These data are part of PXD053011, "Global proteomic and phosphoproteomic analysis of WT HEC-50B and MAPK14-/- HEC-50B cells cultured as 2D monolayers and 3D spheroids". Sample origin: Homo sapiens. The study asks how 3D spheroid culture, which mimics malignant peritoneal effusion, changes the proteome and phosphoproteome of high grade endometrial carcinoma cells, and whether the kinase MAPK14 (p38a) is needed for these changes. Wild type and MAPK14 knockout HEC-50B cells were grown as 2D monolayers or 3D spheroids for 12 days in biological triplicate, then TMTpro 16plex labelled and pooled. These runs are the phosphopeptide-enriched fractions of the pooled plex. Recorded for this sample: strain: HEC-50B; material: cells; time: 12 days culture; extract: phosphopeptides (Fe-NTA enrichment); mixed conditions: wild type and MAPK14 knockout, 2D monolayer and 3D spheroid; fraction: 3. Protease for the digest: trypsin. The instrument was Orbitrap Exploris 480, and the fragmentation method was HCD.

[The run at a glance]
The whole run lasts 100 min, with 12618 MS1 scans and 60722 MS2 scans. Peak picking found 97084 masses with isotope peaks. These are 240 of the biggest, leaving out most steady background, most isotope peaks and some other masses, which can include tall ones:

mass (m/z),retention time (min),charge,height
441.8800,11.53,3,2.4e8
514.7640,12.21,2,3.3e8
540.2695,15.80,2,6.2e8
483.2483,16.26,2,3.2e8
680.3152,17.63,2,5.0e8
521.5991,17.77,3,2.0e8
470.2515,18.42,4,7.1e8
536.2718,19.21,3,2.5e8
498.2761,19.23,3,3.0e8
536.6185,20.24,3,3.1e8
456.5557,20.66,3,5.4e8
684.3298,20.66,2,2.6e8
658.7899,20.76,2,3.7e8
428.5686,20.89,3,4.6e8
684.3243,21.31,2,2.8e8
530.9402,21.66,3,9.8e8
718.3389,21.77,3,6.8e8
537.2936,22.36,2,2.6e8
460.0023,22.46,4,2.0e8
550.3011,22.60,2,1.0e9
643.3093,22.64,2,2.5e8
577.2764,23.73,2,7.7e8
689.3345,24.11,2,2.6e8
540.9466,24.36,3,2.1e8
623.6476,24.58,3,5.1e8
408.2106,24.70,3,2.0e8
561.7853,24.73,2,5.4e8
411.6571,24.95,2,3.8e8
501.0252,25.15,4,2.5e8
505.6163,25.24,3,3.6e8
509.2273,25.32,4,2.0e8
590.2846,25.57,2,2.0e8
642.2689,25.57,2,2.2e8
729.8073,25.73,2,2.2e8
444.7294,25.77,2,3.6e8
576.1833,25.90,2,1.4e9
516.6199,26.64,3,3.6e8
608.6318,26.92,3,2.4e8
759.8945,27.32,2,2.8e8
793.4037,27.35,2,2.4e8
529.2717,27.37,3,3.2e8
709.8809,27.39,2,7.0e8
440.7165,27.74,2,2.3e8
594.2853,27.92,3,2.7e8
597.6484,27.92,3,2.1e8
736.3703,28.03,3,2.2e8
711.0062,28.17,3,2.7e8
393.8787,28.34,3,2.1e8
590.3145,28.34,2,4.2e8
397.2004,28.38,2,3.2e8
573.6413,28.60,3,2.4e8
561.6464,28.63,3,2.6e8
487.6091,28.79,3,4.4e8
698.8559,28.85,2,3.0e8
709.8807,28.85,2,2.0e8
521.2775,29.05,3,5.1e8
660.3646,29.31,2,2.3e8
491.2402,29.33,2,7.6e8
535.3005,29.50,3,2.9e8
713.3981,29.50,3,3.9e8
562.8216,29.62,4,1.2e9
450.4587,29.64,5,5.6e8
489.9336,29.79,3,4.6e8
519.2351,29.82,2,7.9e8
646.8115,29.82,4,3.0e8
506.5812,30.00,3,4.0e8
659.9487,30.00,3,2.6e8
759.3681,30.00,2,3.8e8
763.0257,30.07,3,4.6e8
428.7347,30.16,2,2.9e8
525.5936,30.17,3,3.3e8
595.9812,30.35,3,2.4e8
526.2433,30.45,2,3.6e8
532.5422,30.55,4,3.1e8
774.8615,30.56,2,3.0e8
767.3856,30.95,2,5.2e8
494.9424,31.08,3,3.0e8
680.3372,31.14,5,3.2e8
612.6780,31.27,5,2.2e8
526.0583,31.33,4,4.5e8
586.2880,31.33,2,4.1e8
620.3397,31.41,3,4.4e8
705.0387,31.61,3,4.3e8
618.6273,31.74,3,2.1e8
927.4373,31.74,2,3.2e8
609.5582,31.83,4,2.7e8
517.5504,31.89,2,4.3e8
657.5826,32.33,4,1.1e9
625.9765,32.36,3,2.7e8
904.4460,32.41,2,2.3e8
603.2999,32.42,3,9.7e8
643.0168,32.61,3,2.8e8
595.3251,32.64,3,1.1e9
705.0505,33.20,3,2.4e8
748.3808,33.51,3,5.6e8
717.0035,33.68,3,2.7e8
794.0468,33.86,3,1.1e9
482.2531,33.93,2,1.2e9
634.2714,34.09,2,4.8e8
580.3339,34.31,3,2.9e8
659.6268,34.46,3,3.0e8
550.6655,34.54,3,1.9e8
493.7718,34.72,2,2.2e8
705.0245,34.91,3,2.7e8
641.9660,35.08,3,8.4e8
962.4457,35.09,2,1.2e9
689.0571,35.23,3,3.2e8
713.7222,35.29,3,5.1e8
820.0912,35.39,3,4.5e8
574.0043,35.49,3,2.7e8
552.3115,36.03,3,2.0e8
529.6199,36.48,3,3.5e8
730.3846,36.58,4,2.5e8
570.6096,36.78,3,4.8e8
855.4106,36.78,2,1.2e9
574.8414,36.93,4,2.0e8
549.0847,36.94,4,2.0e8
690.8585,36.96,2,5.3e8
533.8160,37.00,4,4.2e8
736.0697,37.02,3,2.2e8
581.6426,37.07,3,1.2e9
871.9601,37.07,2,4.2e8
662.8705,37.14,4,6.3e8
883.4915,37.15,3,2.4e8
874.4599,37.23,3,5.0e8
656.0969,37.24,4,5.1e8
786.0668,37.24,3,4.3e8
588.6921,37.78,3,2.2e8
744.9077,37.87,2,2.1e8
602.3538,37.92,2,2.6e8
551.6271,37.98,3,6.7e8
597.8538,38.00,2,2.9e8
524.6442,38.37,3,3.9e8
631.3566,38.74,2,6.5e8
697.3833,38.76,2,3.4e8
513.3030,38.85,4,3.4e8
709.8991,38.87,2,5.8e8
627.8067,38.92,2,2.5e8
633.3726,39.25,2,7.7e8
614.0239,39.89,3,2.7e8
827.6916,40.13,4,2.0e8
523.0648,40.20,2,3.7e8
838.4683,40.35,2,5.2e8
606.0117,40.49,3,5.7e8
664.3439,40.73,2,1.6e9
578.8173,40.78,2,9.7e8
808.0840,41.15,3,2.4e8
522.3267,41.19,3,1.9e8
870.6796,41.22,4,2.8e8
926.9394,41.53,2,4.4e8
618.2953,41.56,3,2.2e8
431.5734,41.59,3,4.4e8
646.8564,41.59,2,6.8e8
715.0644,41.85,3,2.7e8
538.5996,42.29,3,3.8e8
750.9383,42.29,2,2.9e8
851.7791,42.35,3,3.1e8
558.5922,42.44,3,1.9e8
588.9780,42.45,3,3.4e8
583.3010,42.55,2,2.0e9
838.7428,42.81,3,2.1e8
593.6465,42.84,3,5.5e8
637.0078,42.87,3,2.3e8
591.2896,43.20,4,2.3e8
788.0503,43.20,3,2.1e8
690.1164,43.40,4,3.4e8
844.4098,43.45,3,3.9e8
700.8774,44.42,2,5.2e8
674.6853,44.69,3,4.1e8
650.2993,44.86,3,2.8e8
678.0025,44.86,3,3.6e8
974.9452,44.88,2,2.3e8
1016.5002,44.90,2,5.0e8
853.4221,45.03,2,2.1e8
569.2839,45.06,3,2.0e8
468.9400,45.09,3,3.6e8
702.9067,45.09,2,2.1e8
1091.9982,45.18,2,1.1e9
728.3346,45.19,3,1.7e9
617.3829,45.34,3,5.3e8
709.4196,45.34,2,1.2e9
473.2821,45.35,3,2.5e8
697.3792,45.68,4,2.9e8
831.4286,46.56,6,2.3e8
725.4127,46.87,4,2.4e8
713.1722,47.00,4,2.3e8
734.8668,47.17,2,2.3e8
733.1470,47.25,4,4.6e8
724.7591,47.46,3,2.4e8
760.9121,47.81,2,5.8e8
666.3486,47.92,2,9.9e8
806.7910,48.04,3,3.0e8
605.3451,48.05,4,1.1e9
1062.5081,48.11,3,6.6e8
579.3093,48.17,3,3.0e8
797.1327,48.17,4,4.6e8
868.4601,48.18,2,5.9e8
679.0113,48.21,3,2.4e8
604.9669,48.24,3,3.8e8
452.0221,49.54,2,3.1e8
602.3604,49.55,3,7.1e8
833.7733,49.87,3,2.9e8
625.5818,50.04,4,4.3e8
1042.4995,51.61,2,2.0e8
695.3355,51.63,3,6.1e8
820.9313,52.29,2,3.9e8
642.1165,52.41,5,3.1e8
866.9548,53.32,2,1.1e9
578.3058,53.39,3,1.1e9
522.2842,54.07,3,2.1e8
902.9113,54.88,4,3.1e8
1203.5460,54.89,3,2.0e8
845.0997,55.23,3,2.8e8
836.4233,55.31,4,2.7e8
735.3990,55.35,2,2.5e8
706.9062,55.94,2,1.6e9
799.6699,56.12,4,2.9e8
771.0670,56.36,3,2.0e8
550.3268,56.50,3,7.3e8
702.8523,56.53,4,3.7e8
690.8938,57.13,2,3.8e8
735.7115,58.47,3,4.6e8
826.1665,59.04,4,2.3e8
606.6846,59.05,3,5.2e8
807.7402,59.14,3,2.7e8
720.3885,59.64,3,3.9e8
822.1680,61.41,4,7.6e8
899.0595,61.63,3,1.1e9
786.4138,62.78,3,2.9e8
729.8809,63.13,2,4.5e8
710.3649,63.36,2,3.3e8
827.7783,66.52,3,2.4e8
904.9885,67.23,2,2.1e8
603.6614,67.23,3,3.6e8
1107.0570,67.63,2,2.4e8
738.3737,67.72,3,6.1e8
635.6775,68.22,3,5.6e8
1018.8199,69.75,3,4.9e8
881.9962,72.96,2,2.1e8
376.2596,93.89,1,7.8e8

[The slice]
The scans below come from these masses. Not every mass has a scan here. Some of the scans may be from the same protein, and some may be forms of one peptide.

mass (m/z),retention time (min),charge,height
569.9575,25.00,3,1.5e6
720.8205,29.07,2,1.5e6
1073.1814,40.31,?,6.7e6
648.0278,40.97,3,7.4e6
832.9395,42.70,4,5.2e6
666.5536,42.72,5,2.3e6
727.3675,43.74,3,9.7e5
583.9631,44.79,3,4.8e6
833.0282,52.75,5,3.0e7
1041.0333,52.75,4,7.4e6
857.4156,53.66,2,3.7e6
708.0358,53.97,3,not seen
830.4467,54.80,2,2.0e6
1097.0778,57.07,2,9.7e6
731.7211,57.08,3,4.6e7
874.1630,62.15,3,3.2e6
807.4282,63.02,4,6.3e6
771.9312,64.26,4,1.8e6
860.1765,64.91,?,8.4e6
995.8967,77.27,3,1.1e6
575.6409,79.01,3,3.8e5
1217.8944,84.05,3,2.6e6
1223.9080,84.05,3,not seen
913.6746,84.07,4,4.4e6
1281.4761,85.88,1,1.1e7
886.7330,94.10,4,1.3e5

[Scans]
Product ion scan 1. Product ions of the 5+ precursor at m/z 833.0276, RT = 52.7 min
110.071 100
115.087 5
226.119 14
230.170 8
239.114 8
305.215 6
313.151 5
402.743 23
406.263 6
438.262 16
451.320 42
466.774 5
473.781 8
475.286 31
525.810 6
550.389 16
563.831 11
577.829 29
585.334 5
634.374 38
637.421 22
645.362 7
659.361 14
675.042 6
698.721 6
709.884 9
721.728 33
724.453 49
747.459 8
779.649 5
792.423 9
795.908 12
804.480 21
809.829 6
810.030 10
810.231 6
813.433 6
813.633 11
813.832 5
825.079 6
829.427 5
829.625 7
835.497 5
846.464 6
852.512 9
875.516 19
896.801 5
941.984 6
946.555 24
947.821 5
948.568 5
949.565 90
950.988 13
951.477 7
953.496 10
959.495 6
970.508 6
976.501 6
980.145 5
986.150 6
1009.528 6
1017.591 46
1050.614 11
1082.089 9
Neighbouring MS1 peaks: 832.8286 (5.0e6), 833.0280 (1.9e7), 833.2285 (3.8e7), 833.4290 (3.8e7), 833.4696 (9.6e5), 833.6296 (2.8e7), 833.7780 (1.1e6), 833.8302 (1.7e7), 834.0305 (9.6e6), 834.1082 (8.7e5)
Identified fragments: Imm-H (110.071), y6 (949.565), y4 (724.453), b8 (1017.591), y1 (451.320), b3 (634.374), y6++ (475.286), b9++ (577.829), b7 (946.555), y3 (637.421), b5 (804.480), b6 (875.516), y2 (550.389), int. PQ (226.119), b10++ (659.361), y15++ (950.988), b13++ (795.908), p-H3PO4^5 isotope (813.633), y7 (1050.614), b11++ (709.884), b16-H3PO4++ (1082.089), y5 (852.512), int. TH (239.114), b4 (747.459), p-NH3^5 (829.625), b14+++ (675.042), b1 (406.263), y15-H2O++ (941.984), p-H3PO4^5 (813.433), b15+++ (698.721), whole tag (305.215), b18+++ (825.079), y7++ (525.810), y6-NH3++ (466.774), p-H3PO4^5 2nd isotope (813.832), int. PQS (313.151), y8-H2O++ (585.334), p-H2O^5 (829.427)
Ranking: {"[+304.2071]-TIDLGAAAHYTGDK[+304.2071]AS[+79.9663]PDQNASTHTPQSSVK[+304.2071]": "95%"}

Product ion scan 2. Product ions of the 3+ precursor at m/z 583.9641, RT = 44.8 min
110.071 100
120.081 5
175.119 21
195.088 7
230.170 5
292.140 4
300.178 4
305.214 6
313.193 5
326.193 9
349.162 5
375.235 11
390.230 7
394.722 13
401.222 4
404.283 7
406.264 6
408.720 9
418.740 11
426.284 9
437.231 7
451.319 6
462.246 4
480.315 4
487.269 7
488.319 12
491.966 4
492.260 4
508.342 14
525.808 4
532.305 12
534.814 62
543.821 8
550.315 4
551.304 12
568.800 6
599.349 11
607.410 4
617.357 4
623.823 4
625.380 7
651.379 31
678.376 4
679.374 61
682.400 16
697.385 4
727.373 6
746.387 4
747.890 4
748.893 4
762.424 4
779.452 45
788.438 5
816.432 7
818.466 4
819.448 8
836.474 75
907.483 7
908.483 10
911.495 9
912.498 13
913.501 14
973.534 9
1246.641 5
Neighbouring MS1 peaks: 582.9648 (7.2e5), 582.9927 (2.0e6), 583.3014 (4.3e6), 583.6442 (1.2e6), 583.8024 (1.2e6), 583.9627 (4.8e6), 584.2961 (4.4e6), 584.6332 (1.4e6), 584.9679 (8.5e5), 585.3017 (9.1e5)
Identified fragments: Imm-H (110.071), y8 (836.474), b4-H3PO4 (679.374), y7 (779.452), y1 (175.119), y6 (682.400), y4 (488.319), b3-H3PO4 (532.305), p-H3PO4+++ (551.304), y8++ (418.740), y3 (375.235), y9 (973.534), b5-H3PO4++ (408.720), y8-NH3 (819.448), b5-H3PO4 (816.432), b6-H3PO4++ (437.231), y5 (625.380), int. HG (195.088), y7++ (390.230), y9++ (487.269), b1 (406.264), whole tag (305.214), y5++ (313.193), int. HGPG (349.162), Imm-F (120.081), y12-H3PO4 (1246.641), y8-H2O (818.466), y7-NH3 (762.424), int. HGP (292.140), int. PGHIS (492.260), y12-H3PO4++ (623.823)
Ranking: {"[+304.2071]-TGS[+79.9663]FHGPGHISLR": "98%"}

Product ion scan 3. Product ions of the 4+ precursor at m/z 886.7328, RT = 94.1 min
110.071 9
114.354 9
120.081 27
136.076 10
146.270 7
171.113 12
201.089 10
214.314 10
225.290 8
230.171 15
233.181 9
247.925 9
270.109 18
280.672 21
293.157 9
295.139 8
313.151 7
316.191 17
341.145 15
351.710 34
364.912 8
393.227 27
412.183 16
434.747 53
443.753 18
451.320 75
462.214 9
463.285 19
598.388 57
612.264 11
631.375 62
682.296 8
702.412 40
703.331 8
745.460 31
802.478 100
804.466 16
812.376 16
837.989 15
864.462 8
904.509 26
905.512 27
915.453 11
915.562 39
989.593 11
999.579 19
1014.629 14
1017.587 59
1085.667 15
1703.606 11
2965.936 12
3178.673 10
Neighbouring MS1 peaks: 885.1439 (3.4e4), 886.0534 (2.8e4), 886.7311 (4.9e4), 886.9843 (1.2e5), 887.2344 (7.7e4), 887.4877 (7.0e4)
Identified fragments: y4 (802.478), y1 (451.320), b4 (631.375), b8 (1017.587), y2 (598.388), b5 (702.412), y5 (915.562), y3 (745.460), y4-NH3++ (393.227), b7 isotope (905.512), Imm-F (120.081), b7 (904.509), b2 (463.285), b8-H2O (999.579), int. PDG (270.109), int. PDGAA (412.183), int. PDGA (341.145), y7 (1085.667), y6 (1014.629), int. VA (171.113), a8 (989.593), int. AE (201.089)
Ranking: {"[+304.2071]-TGPAATTLPDGAAAESLVESSEVAVIGFFK[+304.2071]": "90%"}

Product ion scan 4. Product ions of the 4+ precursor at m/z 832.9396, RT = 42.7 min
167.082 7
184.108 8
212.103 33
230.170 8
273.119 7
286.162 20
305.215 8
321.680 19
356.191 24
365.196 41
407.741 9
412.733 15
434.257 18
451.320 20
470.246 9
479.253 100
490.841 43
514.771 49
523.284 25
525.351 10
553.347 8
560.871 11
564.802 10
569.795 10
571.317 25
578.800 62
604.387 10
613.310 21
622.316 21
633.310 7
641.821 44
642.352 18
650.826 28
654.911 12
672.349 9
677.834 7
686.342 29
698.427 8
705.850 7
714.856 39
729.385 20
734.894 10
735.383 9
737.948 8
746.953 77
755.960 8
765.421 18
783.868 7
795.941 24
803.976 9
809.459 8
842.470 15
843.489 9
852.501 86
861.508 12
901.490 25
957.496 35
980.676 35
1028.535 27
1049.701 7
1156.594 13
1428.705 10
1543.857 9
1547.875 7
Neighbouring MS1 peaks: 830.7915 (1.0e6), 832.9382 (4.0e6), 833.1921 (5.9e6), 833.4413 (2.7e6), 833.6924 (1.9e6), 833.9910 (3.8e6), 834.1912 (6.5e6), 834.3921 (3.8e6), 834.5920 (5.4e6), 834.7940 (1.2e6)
Identified fragments: b6++ (479.253), y11-H3PO4++ (852.501), y9-H3PO4++ (746.953), b8++ (578.800), b7++ (514.771), b10-H2O++ (641.821), y3++ (490.841), b4++ (365.196), b12++ (714.856), y3 (980.676), b6 (957.496), int. PN (212.103), b11++ (686.342), b10++ (650.826), b7 (1028.535), b2 (571.317), y11++ (901.490), b4-H2O++ (356.191), y9++ (795.941), b9-H2O++ (613.310), b9++ (622.316), b4 (729.385), y1 (451.320), b2++ (286.162), b3++ (321.680), b3 (642.352), b1 (434.257), b5-H2O++ (412.733), b5 (842.470), b8 (1156.594), y7-H3PO4++ (654.911), y5-H3PO4++ (560.871), y6-H3PO4++ (604.387), b8-H2O++ (569.795), y4-H3PO4++ (525.351), b12 (1428.705), y10-H3PO4++ (803.976), b6-H2O++ (470.246), y8-H3PO4++ (698.427), int. PN-CO (184.108), whole tag (305.215), b12-H2O++ (705.850), b11-NH3++ (677.834), y4-H3PO4 (1049.701), int. QSG (273.119)
Ranking: {"[+304.2071]-EHASIDAQSGAGVPNPSTSAS[+79.9663]PK[+304.2071]K[+304.2071]": "99%"}

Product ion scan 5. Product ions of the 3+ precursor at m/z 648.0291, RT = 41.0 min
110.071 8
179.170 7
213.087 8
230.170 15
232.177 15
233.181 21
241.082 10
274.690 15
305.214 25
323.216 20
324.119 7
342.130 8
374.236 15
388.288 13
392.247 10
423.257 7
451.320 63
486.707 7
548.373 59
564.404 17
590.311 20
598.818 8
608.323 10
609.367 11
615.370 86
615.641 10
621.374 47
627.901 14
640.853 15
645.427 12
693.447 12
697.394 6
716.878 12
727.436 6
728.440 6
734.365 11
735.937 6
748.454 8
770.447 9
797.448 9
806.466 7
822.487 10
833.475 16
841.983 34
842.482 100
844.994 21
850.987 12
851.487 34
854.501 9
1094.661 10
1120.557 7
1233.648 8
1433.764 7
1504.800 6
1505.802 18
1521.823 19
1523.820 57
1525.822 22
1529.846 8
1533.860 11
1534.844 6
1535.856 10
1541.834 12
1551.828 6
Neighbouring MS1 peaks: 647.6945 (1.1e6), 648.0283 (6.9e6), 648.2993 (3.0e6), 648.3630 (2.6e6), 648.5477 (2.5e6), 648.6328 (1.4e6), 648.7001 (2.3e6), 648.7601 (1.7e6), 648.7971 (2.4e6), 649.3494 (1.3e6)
Identified fragments: p-H3PO4+++ (615.370), y1 (451.320), whole tag (305.214), b3-H3PO4 (590.311), y2 (564.404), b6-H3PO4++ (640.853), y5++ (627.901), y3 (693.447), y4 (822.487), b7-H3PO4++ (697.394), y7++ (735.937)
Ranking: {"[+304.2071]-S[+79.9663]TDK[+304.2071]EEIK[+304.2071]": "70%", "[+304.2071]-ST[+79.9663]DK[+304.2071]EEIK[+304.2071]": "30%"}
Too few site-determining ions to place the modification firmly.

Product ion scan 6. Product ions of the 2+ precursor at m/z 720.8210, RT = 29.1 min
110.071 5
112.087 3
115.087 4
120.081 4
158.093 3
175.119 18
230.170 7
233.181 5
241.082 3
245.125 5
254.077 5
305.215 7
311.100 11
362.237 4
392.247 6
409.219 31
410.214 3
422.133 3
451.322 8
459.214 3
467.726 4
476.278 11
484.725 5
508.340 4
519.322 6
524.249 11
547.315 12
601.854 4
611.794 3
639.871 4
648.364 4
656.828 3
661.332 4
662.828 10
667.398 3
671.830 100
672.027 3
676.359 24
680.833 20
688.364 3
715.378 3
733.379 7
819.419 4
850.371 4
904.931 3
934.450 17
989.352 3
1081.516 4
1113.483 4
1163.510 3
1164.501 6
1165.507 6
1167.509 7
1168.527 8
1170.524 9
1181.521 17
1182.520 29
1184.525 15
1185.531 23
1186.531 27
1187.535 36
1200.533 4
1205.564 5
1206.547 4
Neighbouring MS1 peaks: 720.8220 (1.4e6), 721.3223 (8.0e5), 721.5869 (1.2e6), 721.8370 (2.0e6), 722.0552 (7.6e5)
Identified fragments: p-H3PO4++ (671.830), y3 (409.219), y1 (175.119), b6-H3PO4 (934.450), y4 (524.249), b8-H3PO4 (1168.527), whole tag (305.215), b1 (392.247), y2-NH3 (245.125), Imm-F (120.081), y7-H3PO4 (850.371), b7-H3PO4 (1081.516), b5-H3PO4 (819.419), Imm-R-NH3 (112.087), y1-NH3 (158.093)
Ranking: {"[+304.2071]-STQS[+79.9663]EDFSR": "80%", "[+304.2071]-ST[+79.9663]QSEDFSR": "20%"}
Too few site-determining ions to place the modification firmly.

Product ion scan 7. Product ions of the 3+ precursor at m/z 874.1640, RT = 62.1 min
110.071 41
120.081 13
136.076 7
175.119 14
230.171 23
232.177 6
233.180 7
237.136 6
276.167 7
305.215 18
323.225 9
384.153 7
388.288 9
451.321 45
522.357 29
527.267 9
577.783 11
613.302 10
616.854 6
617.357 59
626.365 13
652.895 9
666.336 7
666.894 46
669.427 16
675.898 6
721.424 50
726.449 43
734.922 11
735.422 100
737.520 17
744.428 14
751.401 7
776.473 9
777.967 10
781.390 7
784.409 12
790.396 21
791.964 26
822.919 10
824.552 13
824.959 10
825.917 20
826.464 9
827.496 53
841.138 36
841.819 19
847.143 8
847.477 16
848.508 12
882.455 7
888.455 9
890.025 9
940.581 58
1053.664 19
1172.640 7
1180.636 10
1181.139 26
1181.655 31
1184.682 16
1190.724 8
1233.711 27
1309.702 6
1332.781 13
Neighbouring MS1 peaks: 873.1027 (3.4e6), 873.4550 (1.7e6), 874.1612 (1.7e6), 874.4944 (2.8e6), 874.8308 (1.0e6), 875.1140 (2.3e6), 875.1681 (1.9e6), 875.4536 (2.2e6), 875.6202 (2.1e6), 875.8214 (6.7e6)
Identified fragments: b9-H3PO4++ (735.422), b7-H3PO4++ (617.357), y6 (940.581), y5 (827.496), b8-H3PO4++ (666.894), y1 (451.321), y4 (726.449), Imm-H (110.071), y2 (522.357), b7-H3PO4 (1233.711), b10-H3PO4++ (791.964), y7 (1053.664), whole tag (305.215), b1 (737.520), y3 (669.427), b2 (824.552), b8-H3PO4 (1332.781), Imm-F (120.081), b9++ (784.409), b11-H3PO4++ (848.508), y8 (1190.724), int. VH (237.136)
Ranking: {"[+304.2071]-K[+304.2071]SPS[+79.9663]AGDVHILTGFAK[+304.2071]": "95%"}

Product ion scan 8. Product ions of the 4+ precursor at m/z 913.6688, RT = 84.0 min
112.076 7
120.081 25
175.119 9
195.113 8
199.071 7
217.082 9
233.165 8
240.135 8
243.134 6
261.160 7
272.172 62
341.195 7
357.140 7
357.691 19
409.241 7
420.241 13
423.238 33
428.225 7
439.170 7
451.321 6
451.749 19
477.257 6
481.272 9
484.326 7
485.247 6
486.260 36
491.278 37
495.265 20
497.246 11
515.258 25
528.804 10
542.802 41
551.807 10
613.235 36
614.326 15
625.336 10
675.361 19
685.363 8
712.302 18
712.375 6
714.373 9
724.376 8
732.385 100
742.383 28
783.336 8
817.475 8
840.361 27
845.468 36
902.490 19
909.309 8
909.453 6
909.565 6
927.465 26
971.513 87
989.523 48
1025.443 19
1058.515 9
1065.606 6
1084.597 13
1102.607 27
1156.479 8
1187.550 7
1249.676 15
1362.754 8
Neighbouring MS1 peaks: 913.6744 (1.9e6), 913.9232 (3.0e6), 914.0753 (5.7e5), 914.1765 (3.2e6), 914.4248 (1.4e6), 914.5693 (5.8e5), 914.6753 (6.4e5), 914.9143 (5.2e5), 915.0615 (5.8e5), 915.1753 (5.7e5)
Identified fragments: b5 (732.385), b8-H2O (971.513), y2 (272.172), b8 (989.523), b2 (491.278), y5 (613.235), b6 (845.468), y8-H3PO4 (742.383), y8 (840.361), b9 (1102.607), y10-H3PO4 (927.465), y5-H3PO4 (515.258), Imm-F (120.081), b7 (902.490), y10 (1025.443), b4 (675.361), y6 (712.302), b10 (1249.676), y6-H3PO4 (614.326), b9-H2O (1084.597), b1 (420.241), int. SE (217.082), b5-H2O (714.373), y11-H3PO4 (1058.515), y1 (175.119), a6 (817.475), y11 (1156.479), y7 (783.336), y7-H3PO4 (685.363), int. IF-CO (233.165), b11 (1362.754), int. SE-H2O (199.071), y4-H3PO4 (428.225), int. IF (261.160), y3-H3PO4 (341.195), y3 (439.170), y12-H3PO4 (1187.550), int. EL (243.134)
Ranking: {"[+304.2071]-DAPSGIGSIFLSASELEDGSEEMGQGAVSSS[+79.9663]PR": "90%"}

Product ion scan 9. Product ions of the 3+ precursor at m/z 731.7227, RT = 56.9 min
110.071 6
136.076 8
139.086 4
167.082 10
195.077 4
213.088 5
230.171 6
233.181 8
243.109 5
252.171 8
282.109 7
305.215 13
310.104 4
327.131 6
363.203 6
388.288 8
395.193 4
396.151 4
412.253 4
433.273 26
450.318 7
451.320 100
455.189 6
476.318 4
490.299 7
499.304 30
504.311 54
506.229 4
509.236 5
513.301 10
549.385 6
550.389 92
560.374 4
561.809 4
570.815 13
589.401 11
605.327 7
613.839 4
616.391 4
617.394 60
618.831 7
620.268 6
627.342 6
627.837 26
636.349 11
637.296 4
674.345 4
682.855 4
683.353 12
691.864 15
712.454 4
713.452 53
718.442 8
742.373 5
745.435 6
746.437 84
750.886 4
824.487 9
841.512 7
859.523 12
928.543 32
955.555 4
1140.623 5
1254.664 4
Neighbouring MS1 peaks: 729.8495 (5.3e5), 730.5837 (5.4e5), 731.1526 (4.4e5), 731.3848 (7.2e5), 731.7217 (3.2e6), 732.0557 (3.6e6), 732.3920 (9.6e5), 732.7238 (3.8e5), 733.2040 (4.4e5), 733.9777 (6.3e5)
Identified fragments: y1 (451.320), y2 (550.389), b4 (746.437), b3 (617.394), b2 (504.311), y3 (713.452), b6-H3PO4 (928.543), b1 (433.273), whole tag (305.215), b5 (859.523), a3 (589.401), y4-NH3 (824.487), Imm-Y (136.076), a4 (718.442), y4 (841.512), y8-H3PO4++ (618.831), int. PDNQ (455.189), int. PDN (327.131), int. PD (213.088), b8-H3PO4 (1140.623), int. NQ (243.109), a2 (476.318), b9-H3PO4 (1254.664), y5 (955.555)
Ranking: {"[+304.2071]-QAIELS[+79.9663]PDNQYVK[+304.2071]": "99%"}

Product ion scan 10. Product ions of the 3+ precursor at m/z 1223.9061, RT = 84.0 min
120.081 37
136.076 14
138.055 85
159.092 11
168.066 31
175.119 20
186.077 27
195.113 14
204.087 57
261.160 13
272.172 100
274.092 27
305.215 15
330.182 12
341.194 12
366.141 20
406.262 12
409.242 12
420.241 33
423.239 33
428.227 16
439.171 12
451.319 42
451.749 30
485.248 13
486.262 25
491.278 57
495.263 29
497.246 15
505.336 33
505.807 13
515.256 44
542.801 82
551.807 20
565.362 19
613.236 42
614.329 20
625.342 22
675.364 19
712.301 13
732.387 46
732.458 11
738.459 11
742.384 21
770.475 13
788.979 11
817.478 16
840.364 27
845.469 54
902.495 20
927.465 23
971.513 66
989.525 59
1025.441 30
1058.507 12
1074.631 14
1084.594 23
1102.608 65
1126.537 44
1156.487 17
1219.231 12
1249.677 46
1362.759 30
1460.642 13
Identified fragments: y2 (272.172), b8-H2O (971.513), b9 (1102.608), b8 (989.525), b2 (491.278), b6 (845.469), b5 (732.387), b10 (1249.677), y5-H3PO4 (515.256), y5 (613.236), Imm-F (120.081), b1 (420.241), b11 (1362.759), y10 (1025.441), y8 (840.364), b9-H2O (1084.594), y10-H3PO4 (927.465), y8-H3PO4 (742.384), b7 (902.495), y6-H3PO4 (614.329), y1 (175.119), b4 (675.364), a6 (817.478), y4-H3PO4 (428.227), whole tag (305.215), int. IF (261.160), y6 (712.301), y3 (439.171), y3-H3PO4 (341.194)
Ranking: {"[+304.2071]-DAPSGIGSIFLSASELEDGSEEM[+15.9949]GQGAVSSS[+79.9663]PR at M+2": "90%"}

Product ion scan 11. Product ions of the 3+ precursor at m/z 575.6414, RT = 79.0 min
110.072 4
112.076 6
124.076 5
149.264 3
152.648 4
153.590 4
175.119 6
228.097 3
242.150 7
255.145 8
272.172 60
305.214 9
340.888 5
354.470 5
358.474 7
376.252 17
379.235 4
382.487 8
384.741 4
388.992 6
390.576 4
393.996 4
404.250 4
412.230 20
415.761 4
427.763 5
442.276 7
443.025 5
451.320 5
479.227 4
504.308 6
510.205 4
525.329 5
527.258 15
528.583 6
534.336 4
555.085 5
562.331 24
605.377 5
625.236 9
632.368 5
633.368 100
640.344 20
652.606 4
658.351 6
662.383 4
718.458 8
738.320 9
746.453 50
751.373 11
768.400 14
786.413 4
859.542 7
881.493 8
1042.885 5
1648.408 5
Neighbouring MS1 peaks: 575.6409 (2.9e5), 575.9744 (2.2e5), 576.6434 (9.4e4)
Identified fragments: b3 (633.368), y2 (272.172), b4 (746.453), b2 (562.331), y6-H3PO4 (640.344), y4-H3PO4 (412.230), b1 (376.252), y5-H3PO4 (527.258), y7-H3PO4 (768.400), y5 (625.236), y6 (738.320), whole tag (305.214), y2-NH3 (255.145), a4 (718.458), y8-H3PO4 (881.493), b5 (859.542), int. LQ (242.150), y1 (175.119), a3 (605.377), a2 (534.336), y4 (510.205)
Ranking: {"[+304.2071]-AWALLQLDGT[+79.9663]PR": "99%"}

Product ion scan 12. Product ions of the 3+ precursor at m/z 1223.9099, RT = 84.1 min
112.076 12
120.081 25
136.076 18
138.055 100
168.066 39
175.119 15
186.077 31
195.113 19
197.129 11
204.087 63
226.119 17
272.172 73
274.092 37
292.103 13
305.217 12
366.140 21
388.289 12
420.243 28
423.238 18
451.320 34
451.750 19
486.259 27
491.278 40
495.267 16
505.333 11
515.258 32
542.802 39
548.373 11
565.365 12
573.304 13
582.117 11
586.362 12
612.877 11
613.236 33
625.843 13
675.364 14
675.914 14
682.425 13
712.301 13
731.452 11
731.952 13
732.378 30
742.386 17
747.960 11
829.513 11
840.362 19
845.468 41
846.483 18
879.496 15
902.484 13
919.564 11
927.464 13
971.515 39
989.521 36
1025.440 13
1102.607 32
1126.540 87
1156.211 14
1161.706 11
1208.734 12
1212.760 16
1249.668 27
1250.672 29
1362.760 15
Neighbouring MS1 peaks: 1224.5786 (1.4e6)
Identified fragments: y2 (272.172), b6 (845.468), b2 (491.278), b8-H2O (971.515), b8 (989.521), y5 (613.236), b9 (1102.607), y5-H3PO4 (515.258), b5 (732.378), b10 isotope (1250.672), b1 (420.243), b10 (1249.668), Imm-F (120.081), y8 (840.362), y8-H3PO4 (742.386), y1 (175.119), b11 (1362.760), b4 (675.364), y10-H3PO4 (927.464), y6 (712.301), y10 (1025.440), b7 (902.484), whole tag (305.217)
Ranking: {"[+304.2071]-DAPSGIGSIFLSASELEDGSEEM[+15.9949]GQGAVSSS[+79.9663]PR at M+2": "80%", "[+304.2071]-DAPSGIGSIFLSASELEDGSEEM[+15.9949]GQGAVSS[+79.9663]SPR at M+2": "5%"}
Too few site-determining ions to place the modification firmly.

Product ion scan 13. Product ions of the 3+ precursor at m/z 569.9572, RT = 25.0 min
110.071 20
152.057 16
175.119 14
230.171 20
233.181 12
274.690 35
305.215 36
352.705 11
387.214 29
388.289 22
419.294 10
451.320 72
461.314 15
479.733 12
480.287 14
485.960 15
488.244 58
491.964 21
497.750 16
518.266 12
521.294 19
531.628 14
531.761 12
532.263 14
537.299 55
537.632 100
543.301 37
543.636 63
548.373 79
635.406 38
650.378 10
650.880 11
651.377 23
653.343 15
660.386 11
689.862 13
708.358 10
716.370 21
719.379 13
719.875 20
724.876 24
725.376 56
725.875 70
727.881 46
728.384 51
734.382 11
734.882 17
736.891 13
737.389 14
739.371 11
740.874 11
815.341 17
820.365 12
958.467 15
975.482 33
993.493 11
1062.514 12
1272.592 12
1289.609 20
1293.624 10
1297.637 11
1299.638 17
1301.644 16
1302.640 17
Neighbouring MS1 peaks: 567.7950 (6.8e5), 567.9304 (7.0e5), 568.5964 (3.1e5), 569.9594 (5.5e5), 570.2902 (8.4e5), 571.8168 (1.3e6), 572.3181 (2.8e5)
Identified fragments: p-H3PO4+++ isotope (537.632), y2 (548.373), y1 (451.320), b6-H3PO4++ (488.244), p-H3PO4+++ (537.299), y3 (635.406), whole tag (305.215), y2++ (274.690), b6-H3PO4 (975.482), b4-H3PO4++ (387.214), b1 (461.314), b7-H3PO4++ isotope (532.263), b7-H3PO4++ (531.761), b7-H3PO4 (1062.514), b3++ (352.705)
Ranking: {"[+304.2071]-RENS[+79.9663]SDSPK[+304.2071]": "95%"}

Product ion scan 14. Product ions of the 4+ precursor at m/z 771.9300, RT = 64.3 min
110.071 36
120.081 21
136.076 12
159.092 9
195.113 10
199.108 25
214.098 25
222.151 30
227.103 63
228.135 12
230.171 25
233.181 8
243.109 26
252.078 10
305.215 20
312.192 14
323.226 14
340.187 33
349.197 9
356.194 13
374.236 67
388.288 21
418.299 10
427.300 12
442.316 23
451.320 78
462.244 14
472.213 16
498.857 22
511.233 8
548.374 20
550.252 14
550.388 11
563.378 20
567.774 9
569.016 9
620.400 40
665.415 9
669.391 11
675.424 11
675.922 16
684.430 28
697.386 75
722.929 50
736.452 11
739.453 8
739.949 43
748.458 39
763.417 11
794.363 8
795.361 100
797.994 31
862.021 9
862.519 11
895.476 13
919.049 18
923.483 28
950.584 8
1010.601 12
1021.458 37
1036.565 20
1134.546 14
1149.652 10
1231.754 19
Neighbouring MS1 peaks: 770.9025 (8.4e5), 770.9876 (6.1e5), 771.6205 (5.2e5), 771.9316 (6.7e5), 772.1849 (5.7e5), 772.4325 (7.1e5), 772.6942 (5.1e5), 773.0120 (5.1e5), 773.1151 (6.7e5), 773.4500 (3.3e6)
Identified fragments: b4 (795.361), y1 (451.320), b4-H3PO4 (697.386), int. PE (227.103), y7-NH3++ (739.949), y5++ (620.400), y7++ (748.458), b6 (1021.458), int. PEI (340.187), y8++ (797.994), b6-H3PO4 (923.483), y6++ (684.430), int. NQ (243.109), int. PE-CO (199.108), y2++ (442.316), y3++ (498.857), b7-H3PO4 (1036.565), whole tag (305.215), y4++ (563.378), y10++ (919.049), b1 (472.213), y6-NH3++ (675.922), b7 (1134.546), int. PPEPE (550.252), int. INQ (356.194), int. IN (228.135), y9++ isotope (862.519), y6-H2O++ (675.424), b8-H3PO4 (1149.652), int. PP (195.113), y9++ (862.021), y7-H2O++ (739.453)
Ranking: {"[+304.2071]-S[+79.9663]PPEPEIINQVQQNELK[+304.2071]K[+304.2071] at M+1": "98%"}

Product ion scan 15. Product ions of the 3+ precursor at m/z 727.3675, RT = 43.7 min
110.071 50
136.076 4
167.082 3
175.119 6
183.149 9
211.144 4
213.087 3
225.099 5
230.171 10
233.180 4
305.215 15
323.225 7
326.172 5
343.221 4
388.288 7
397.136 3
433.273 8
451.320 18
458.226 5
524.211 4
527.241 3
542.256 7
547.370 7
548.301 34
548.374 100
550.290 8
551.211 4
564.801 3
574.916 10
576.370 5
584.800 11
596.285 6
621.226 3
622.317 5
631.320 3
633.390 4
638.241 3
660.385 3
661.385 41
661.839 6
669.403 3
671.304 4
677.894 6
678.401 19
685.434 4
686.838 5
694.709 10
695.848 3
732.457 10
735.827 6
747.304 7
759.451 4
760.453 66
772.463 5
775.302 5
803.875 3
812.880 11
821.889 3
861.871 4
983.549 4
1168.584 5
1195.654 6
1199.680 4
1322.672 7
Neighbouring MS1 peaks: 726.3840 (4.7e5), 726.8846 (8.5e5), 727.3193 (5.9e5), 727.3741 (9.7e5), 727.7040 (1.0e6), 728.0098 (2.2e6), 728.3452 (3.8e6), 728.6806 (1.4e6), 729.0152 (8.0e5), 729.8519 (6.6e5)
Identified fragments: y2 (548.374), b4 (760.453), Imm-H (110.071), b3 (661.385), b2 (548.301), y1 (451.320), whole tag (305.215), y8-H3PO4++ (584.800), a4 (732.457), p-H3PO4+++ (694.709), y7++ (550.290), b1 (433.273), y10-H3PO4 (1322.672), y10-H3PO4++ (661.839), y4 (772.463), int. SH (225.099), y8-H3PO4 (1168.584), b7-H3PO4 (983.549), y3++ (343.221), a3 (633.390), y3 (685.434), int. PD (213.087)
Ranking: {"[+304.2071]-QDLVPGS[+79.9663]PDDSHPK[+304.2071]": "99%"}

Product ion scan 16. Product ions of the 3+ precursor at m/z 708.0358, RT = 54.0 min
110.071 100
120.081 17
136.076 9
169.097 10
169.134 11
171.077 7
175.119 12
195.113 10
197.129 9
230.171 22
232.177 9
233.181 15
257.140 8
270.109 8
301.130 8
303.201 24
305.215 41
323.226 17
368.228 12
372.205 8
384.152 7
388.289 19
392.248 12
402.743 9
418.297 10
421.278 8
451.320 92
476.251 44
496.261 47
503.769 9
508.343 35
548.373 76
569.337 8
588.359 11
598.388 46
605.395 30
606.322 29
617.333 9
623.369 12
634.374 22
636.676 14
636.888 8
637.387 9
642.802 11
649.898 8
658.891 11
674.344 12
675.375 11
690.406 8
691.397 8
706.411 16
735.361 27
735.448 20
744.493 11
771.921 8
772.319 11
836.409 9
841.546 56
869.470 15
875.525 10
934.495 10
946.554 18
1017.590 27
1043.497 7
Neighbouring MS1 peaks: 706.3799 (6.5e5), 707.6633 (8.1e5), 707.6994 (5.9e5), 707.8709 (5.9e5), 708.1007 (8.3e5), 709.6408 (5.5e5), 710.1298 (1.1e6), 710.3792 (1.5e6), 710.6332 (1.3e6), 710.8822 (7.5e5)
Identified fragments: Imm-H (110.071), y1 (451.320), whole tag (305.215), y11-H2O++ (735.361), b8 (1017.590), b3 (634.374), b7 (946.554), y4-H3PO4 (706.411), y5-H3PO4 (869.470), y3 (623.369), b6 (875.525), Imm-Y (136.076), y6-H3PO4++ (503.769)
Ranking: {"[+304.2071]-TIDLGAAAHYT[+79.9663]GDK[+304.2071] at M+1": "65%"}

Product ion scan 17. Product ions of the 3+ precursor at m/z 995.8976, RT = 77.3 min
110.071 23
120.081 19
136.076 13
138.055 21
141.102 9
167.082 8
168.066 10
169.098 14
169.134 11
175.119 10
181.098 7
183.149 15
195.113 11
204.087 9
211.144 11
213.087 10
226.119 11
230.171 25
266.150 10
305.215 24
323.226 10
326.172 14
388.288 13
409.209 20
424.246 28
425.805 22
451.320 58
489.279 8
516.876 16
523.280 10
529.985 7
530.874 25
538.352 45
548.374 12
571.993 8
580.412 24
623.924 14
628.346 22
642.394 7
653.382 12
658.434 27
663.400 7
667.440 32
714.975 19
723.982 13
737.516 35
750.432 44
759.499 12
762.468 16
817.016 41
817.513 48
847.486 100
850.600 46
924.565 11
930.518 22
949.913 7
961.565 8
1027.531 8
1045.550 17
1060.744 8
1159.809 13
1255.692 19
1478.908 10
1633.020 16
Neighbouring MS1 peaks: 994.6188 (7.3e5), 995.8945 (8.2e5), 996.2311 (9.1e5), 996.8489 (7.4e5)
Identified fragments: y5 (847.486), y1 (451.320), b10++ isotope (817.513), b2 (850.600), y2 (538.352), y4 (750.432), b10++ (817.016), b1 (737.516), b7++ (667.440), y5++ (424.246), b7-H2O++ (658.434), b4++ (530.874), b5++ (580.412), whole tag (305.215), y9-H3PO4++ (628.346), b2++ (425.805), y6-H3PO4 (930.518), y9-H3PO4 (1255.692), b8-H2O++ (714.975), y7-H3PO4 (1045.550), b10 (1633.020), int. IP-CO (183.149), int. DPL (326.172), b6++ (623.924), b8++ (723.982), b5 (1159.809), b9++ (759.499), y3 (653.382), int. PP (195.113), int. IP (211.144), y7-H3PO4++ (523.280), int. DP (213.087), b4 (1060.744)
Ranking: {"[+304.2071]-K[+304.2071]IPIVSSLADPLDT[+79.9663]PPDSK[+304.2071]": "99%"}

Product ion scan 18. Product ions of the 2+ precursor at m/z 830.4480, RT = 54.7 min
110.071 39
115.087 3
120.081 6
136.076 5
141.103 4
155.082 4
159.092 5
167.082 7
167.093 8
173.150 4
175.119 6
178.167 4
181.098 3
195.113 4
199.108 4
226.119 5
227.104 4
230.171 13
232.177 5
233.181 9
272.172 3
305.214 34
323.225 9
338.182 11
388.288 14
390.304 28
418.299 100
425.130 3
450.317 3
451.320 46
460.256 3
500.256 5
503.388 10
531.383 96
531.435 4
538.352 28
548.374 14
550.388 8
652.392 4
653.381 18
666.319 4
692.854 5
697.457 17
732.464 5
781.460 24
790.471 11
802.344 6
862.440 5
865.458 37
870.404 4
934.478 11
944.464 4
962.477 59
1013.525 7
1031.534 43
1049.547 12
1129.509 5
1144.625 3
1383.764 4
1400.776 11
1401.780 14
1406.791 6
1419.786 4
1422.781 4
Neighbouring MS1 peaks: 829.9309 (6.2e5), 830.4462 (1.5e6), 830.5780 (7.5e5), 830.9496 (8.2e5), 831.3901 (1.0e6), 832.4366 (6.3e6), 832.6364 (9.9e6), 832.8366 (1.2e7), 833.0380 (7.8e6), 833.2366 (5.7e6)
Identified fragments: b1 (418.299), b2 (531.383), y1 (451.320), y7-H3PO4 (1031.534), y5 (865.458), whole tag (305.214), a1 (390.304), y2 (538.352), p-H3PO4++ (781.460), y3 (653.381), b4-H3PO4 (697.457), y6-H3PO4 (934.478), a2 (503.388), y7 (1129.509), y8-H3PO4 (1144.625)
Ranking: {"[+304.2071]-IIPS[+79.9663]PDDSK[+304.2071]": "95%"}

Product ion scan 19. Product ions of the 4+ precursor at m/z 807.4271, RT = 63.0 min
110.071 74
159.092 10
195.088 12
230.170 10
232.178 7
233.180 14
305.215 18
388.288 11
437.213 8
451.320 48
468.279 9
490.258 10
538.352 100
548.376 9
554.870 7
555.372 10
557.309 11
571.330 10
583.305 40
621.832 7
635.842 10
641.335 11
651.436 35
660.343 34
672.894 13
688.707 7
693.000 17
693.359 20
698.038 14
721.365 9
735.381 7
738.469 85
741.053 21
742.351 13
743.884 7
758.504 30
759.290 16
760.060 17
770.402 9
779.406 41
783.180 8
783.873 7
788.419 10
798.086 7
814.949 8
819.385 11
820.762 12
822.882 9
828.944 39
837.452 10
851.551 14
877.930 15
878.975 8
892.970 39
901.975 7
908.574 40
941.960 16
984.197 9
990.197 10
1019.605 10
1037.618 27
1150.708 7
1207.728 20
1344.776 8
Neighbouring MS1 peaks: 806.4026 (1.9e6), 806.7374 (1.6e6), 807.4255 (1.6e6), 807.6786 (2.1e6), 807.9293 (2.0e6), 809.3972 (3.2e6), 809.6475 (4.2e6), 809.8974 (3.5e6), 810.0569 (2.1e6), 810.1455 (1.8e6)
Identified fragments: y2 (538.352), y4 (738.469), Imm-H (110.071), y1 (451.320), b9-H3PO4++ (779.406), b2 (583.305), y6 (908.574), b11-H3PO4++ (892.970), b10-H3PO4++ (828.944), y3 (651.436), y7 (1037.618), b7-H3PO4++ (693.359), y9 (1207.728), whole tag (305.215), b13+++ (693.000), b11++ (941.960), b10++ (877.930), y5 (851.551), y10++ (672.894), b7++ (742.351), int. HG (195.088), b9-H2O++ (819.385), b5-H3PO4++ (571.330), y7-H2O (1019.605), b1 (468.279), int. HGLE (437.213), y10 (1344.776), b8-H3PO4++ (743.884), b8-H2O++ (783.873), y8 (1150.708)
Ranking: {"[+304.2071]-YN[+0.9840]GK[+304.2071]S[+79.9663]EDTAVQHGLEGLSISK[+304.2071]": "90%"}

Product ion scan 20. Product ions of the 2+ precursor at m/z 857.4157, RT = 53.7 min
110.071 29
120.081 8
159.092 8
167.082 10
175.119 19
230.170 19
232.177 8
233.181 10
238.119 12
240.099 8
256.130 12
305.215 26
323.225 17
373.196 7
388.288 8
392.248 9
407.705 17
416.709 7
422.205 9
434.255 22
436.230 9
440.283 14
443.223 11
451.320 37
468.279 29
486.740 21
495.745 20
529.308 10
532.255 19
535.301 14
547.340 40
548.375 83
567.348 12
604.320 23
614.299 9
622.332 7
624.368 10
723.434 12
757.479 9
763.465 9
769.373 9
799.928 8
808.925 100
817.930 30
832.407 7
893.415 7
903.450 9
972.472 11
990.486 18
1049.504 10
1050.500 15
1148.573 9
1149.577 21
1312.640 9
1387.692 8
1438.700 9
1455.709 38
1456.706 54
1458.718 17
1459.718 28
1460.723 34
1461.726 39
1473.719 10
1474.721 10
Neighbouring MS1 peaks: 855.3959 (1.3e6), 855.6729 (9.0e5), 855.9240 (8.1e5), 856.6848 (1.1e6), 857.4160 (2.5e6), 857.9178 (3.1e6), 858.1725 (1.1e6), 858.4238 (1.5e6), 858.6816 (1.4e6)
Identified fragments: b1 (468.279), whole tag (305.215), y6-H2O (604.320), y1 (175.119), y5 (535.301), a1 (440.283), b2 (567.348), b4 (723.434), y11-H3PO4 (1049.504), b3 (624.368), y4 (436.230), y12-H3PO4 (1148.573), Imm-F (120.081), y6 (622.332), y9-H3PO4 (893.415)
Ranking: {"[+304.2071]-YVGVS[+79.9663]SDSVGGFR": "35%", "[+304.2071]-YVGVSSDS[+79.9663]VGGFR": "35%", "[+304.2071]-YVGVSS[+79.9663]DSVGGFR": "25%"}
Too few site-determining ions to place the modification firmly.

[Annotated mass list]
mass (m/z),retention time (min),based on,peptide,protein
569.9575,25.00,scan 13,[+304.2071]-RENS[+79.9663]SDSPK[+304.2071],DLC1
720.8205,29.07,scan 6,[+304.2071]-STQS[+79.9663]EDFSR (site uncertain),RASAL2
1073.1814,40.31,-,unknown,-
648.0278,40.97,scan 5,[+304.2071]-S[+79.9663]TDK[+304.2071]EEIK[+304.2071] (site uncertain),IFIT3
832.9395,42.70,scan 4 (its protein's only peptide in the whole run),[+304.2071]-EHASIDAQSGAGVPNPSTSAS[+79.9663]PK[+304.2071]K[+304.2071],SIRT2 (rests on one peptide)
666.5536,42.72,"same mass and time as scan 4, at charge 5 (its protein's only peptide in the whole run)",[+304.2071]-EHASIDAQSGAGVPNPSTSAS[+79.9663]PK[+304.2071]K[+304.2071],SIRT2 (rests on one peptide)
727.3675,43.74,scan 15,[+304.2071]-QDLVPGS[+79.9663]PDDSHPK[+304.2071],DLC1
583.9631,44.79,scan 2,[+304.2071]-TGS[+79.9663]FHGPGHISLR,DLC1
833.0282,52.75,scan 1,[+304.2071]-TIDLGAAAHYTGDK[+304.2071]AS[+79.9663]PDQNASTHTPQSSVK[+304.2071],CLINT1
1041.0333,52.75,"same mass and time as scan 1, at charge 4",[+304.2071]-TIDLGAAAHYTGDK[+304.2071]AS[+79.9663]PDQNASTHTPQSSVK[+304.2071],CLINT1
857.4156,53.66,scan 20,[+304.2071]-YVGVS[+79.9663]SDSVGGFR (site uncertain),CLINT1
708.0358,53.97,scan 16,[+304.2071]-TIDLGAAAHYT[+79.9663]GDK[+304.2071] at M+1 (uncertain),"CLINT1, if the peptide is right"
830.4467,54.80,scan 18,[+304.2071]-IIPS[+79.9663]PDDSK[+304.2071],INPP5F
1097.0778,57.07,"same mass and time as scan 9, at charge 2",[+304.2071]-QAIELS[+79.9663]PDNQYVK[+304.2071],IFIT3
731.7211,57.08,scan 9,[+304.2071]-QAIELS[+79.9663]PDNQYVK[+304.2071],IFIT3
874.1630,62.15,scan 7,[+304.2071]-K[+304.2071]SPS[+79.9663]AGDVHILTGFAK[+304.2071],INPP5F
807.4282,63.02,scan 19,[+304.2071]-YN[+0.9840]GK[+304.2071]S[+79.9663]EDTAVQHGLEGLSISK[+304.2071],IFIT3
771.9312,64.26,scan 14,[+304.2071]-S[+79.9663]PPEPEIINQVQQNELK[+304.2071]K[+304.2071] at M+1,INPP5F
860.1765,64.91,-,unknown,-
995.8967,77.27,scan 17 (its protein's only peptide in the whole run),[+304.2071]-K[+304.2071]IPIVSSLADPLDT[+79.9663]PPDSK[+304.2071],PDZK1 (or a close relative) (rests on one peptide)
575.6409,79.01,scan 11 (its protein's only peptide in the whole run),[+304.2071]-AWALLQLDGT[+79.9663]PR,RIPOR3 (rests on one peptide)
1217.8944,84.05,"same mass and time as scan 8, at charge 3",[+304.2071]-DAPSGIGSIFLSASELEDGSEEMGQGAVSSS[+79.9663]PR,IFIT3
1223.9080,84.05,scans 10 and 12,[+304.2071]-DAPSGIGSIFLSASELEDGSEEM[+15.9949]GQGAVSSS[+79.9663]PR at M+2,IFIT3
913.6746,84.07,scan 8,[+304.2071]-DAPSGIGSIFLSASELEDGSEEMGQGAVSSS[+79.9663]PR,IFIT3
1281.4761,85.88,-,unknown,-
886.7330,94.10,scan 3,[+304.2071]-TGPAATTLPDGAAAESLVESSEVAVIGFFK[+304.2071],P4HB

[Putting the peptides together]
- Scans 1 and 20: 2 peptides of Clathrin interactor 1 (CLINT1, Q14677). These scans cover residues 159-171 and 284-314 of its 625 residues. Scan 16 may belong here too.
- Scans 2, 13 and 15: 3 peptides of Rho GTPase-activating protein 7 (DLC1, Q96QB1). These scans cover residues 560-573 and 840-861 of its 1528 residues.
- Scans 5, 8, 9, 10, 12 and 19: 4 peptides of Interferon-induced protein with tetratricopeptide repeats 3 (IFIT3, O14879). These scans cover residues 198-210, 370-390, 392-399 and 448-480 of its 490 residues.
- Scans 7, 14 and 18: 3 peptides of Phosphatidylinositide phosphatase SAC2 (INPP5F, Q9Y2H2). These scans cover residues 120-128, 939-954 and 1103-1120 of its 1132 residues.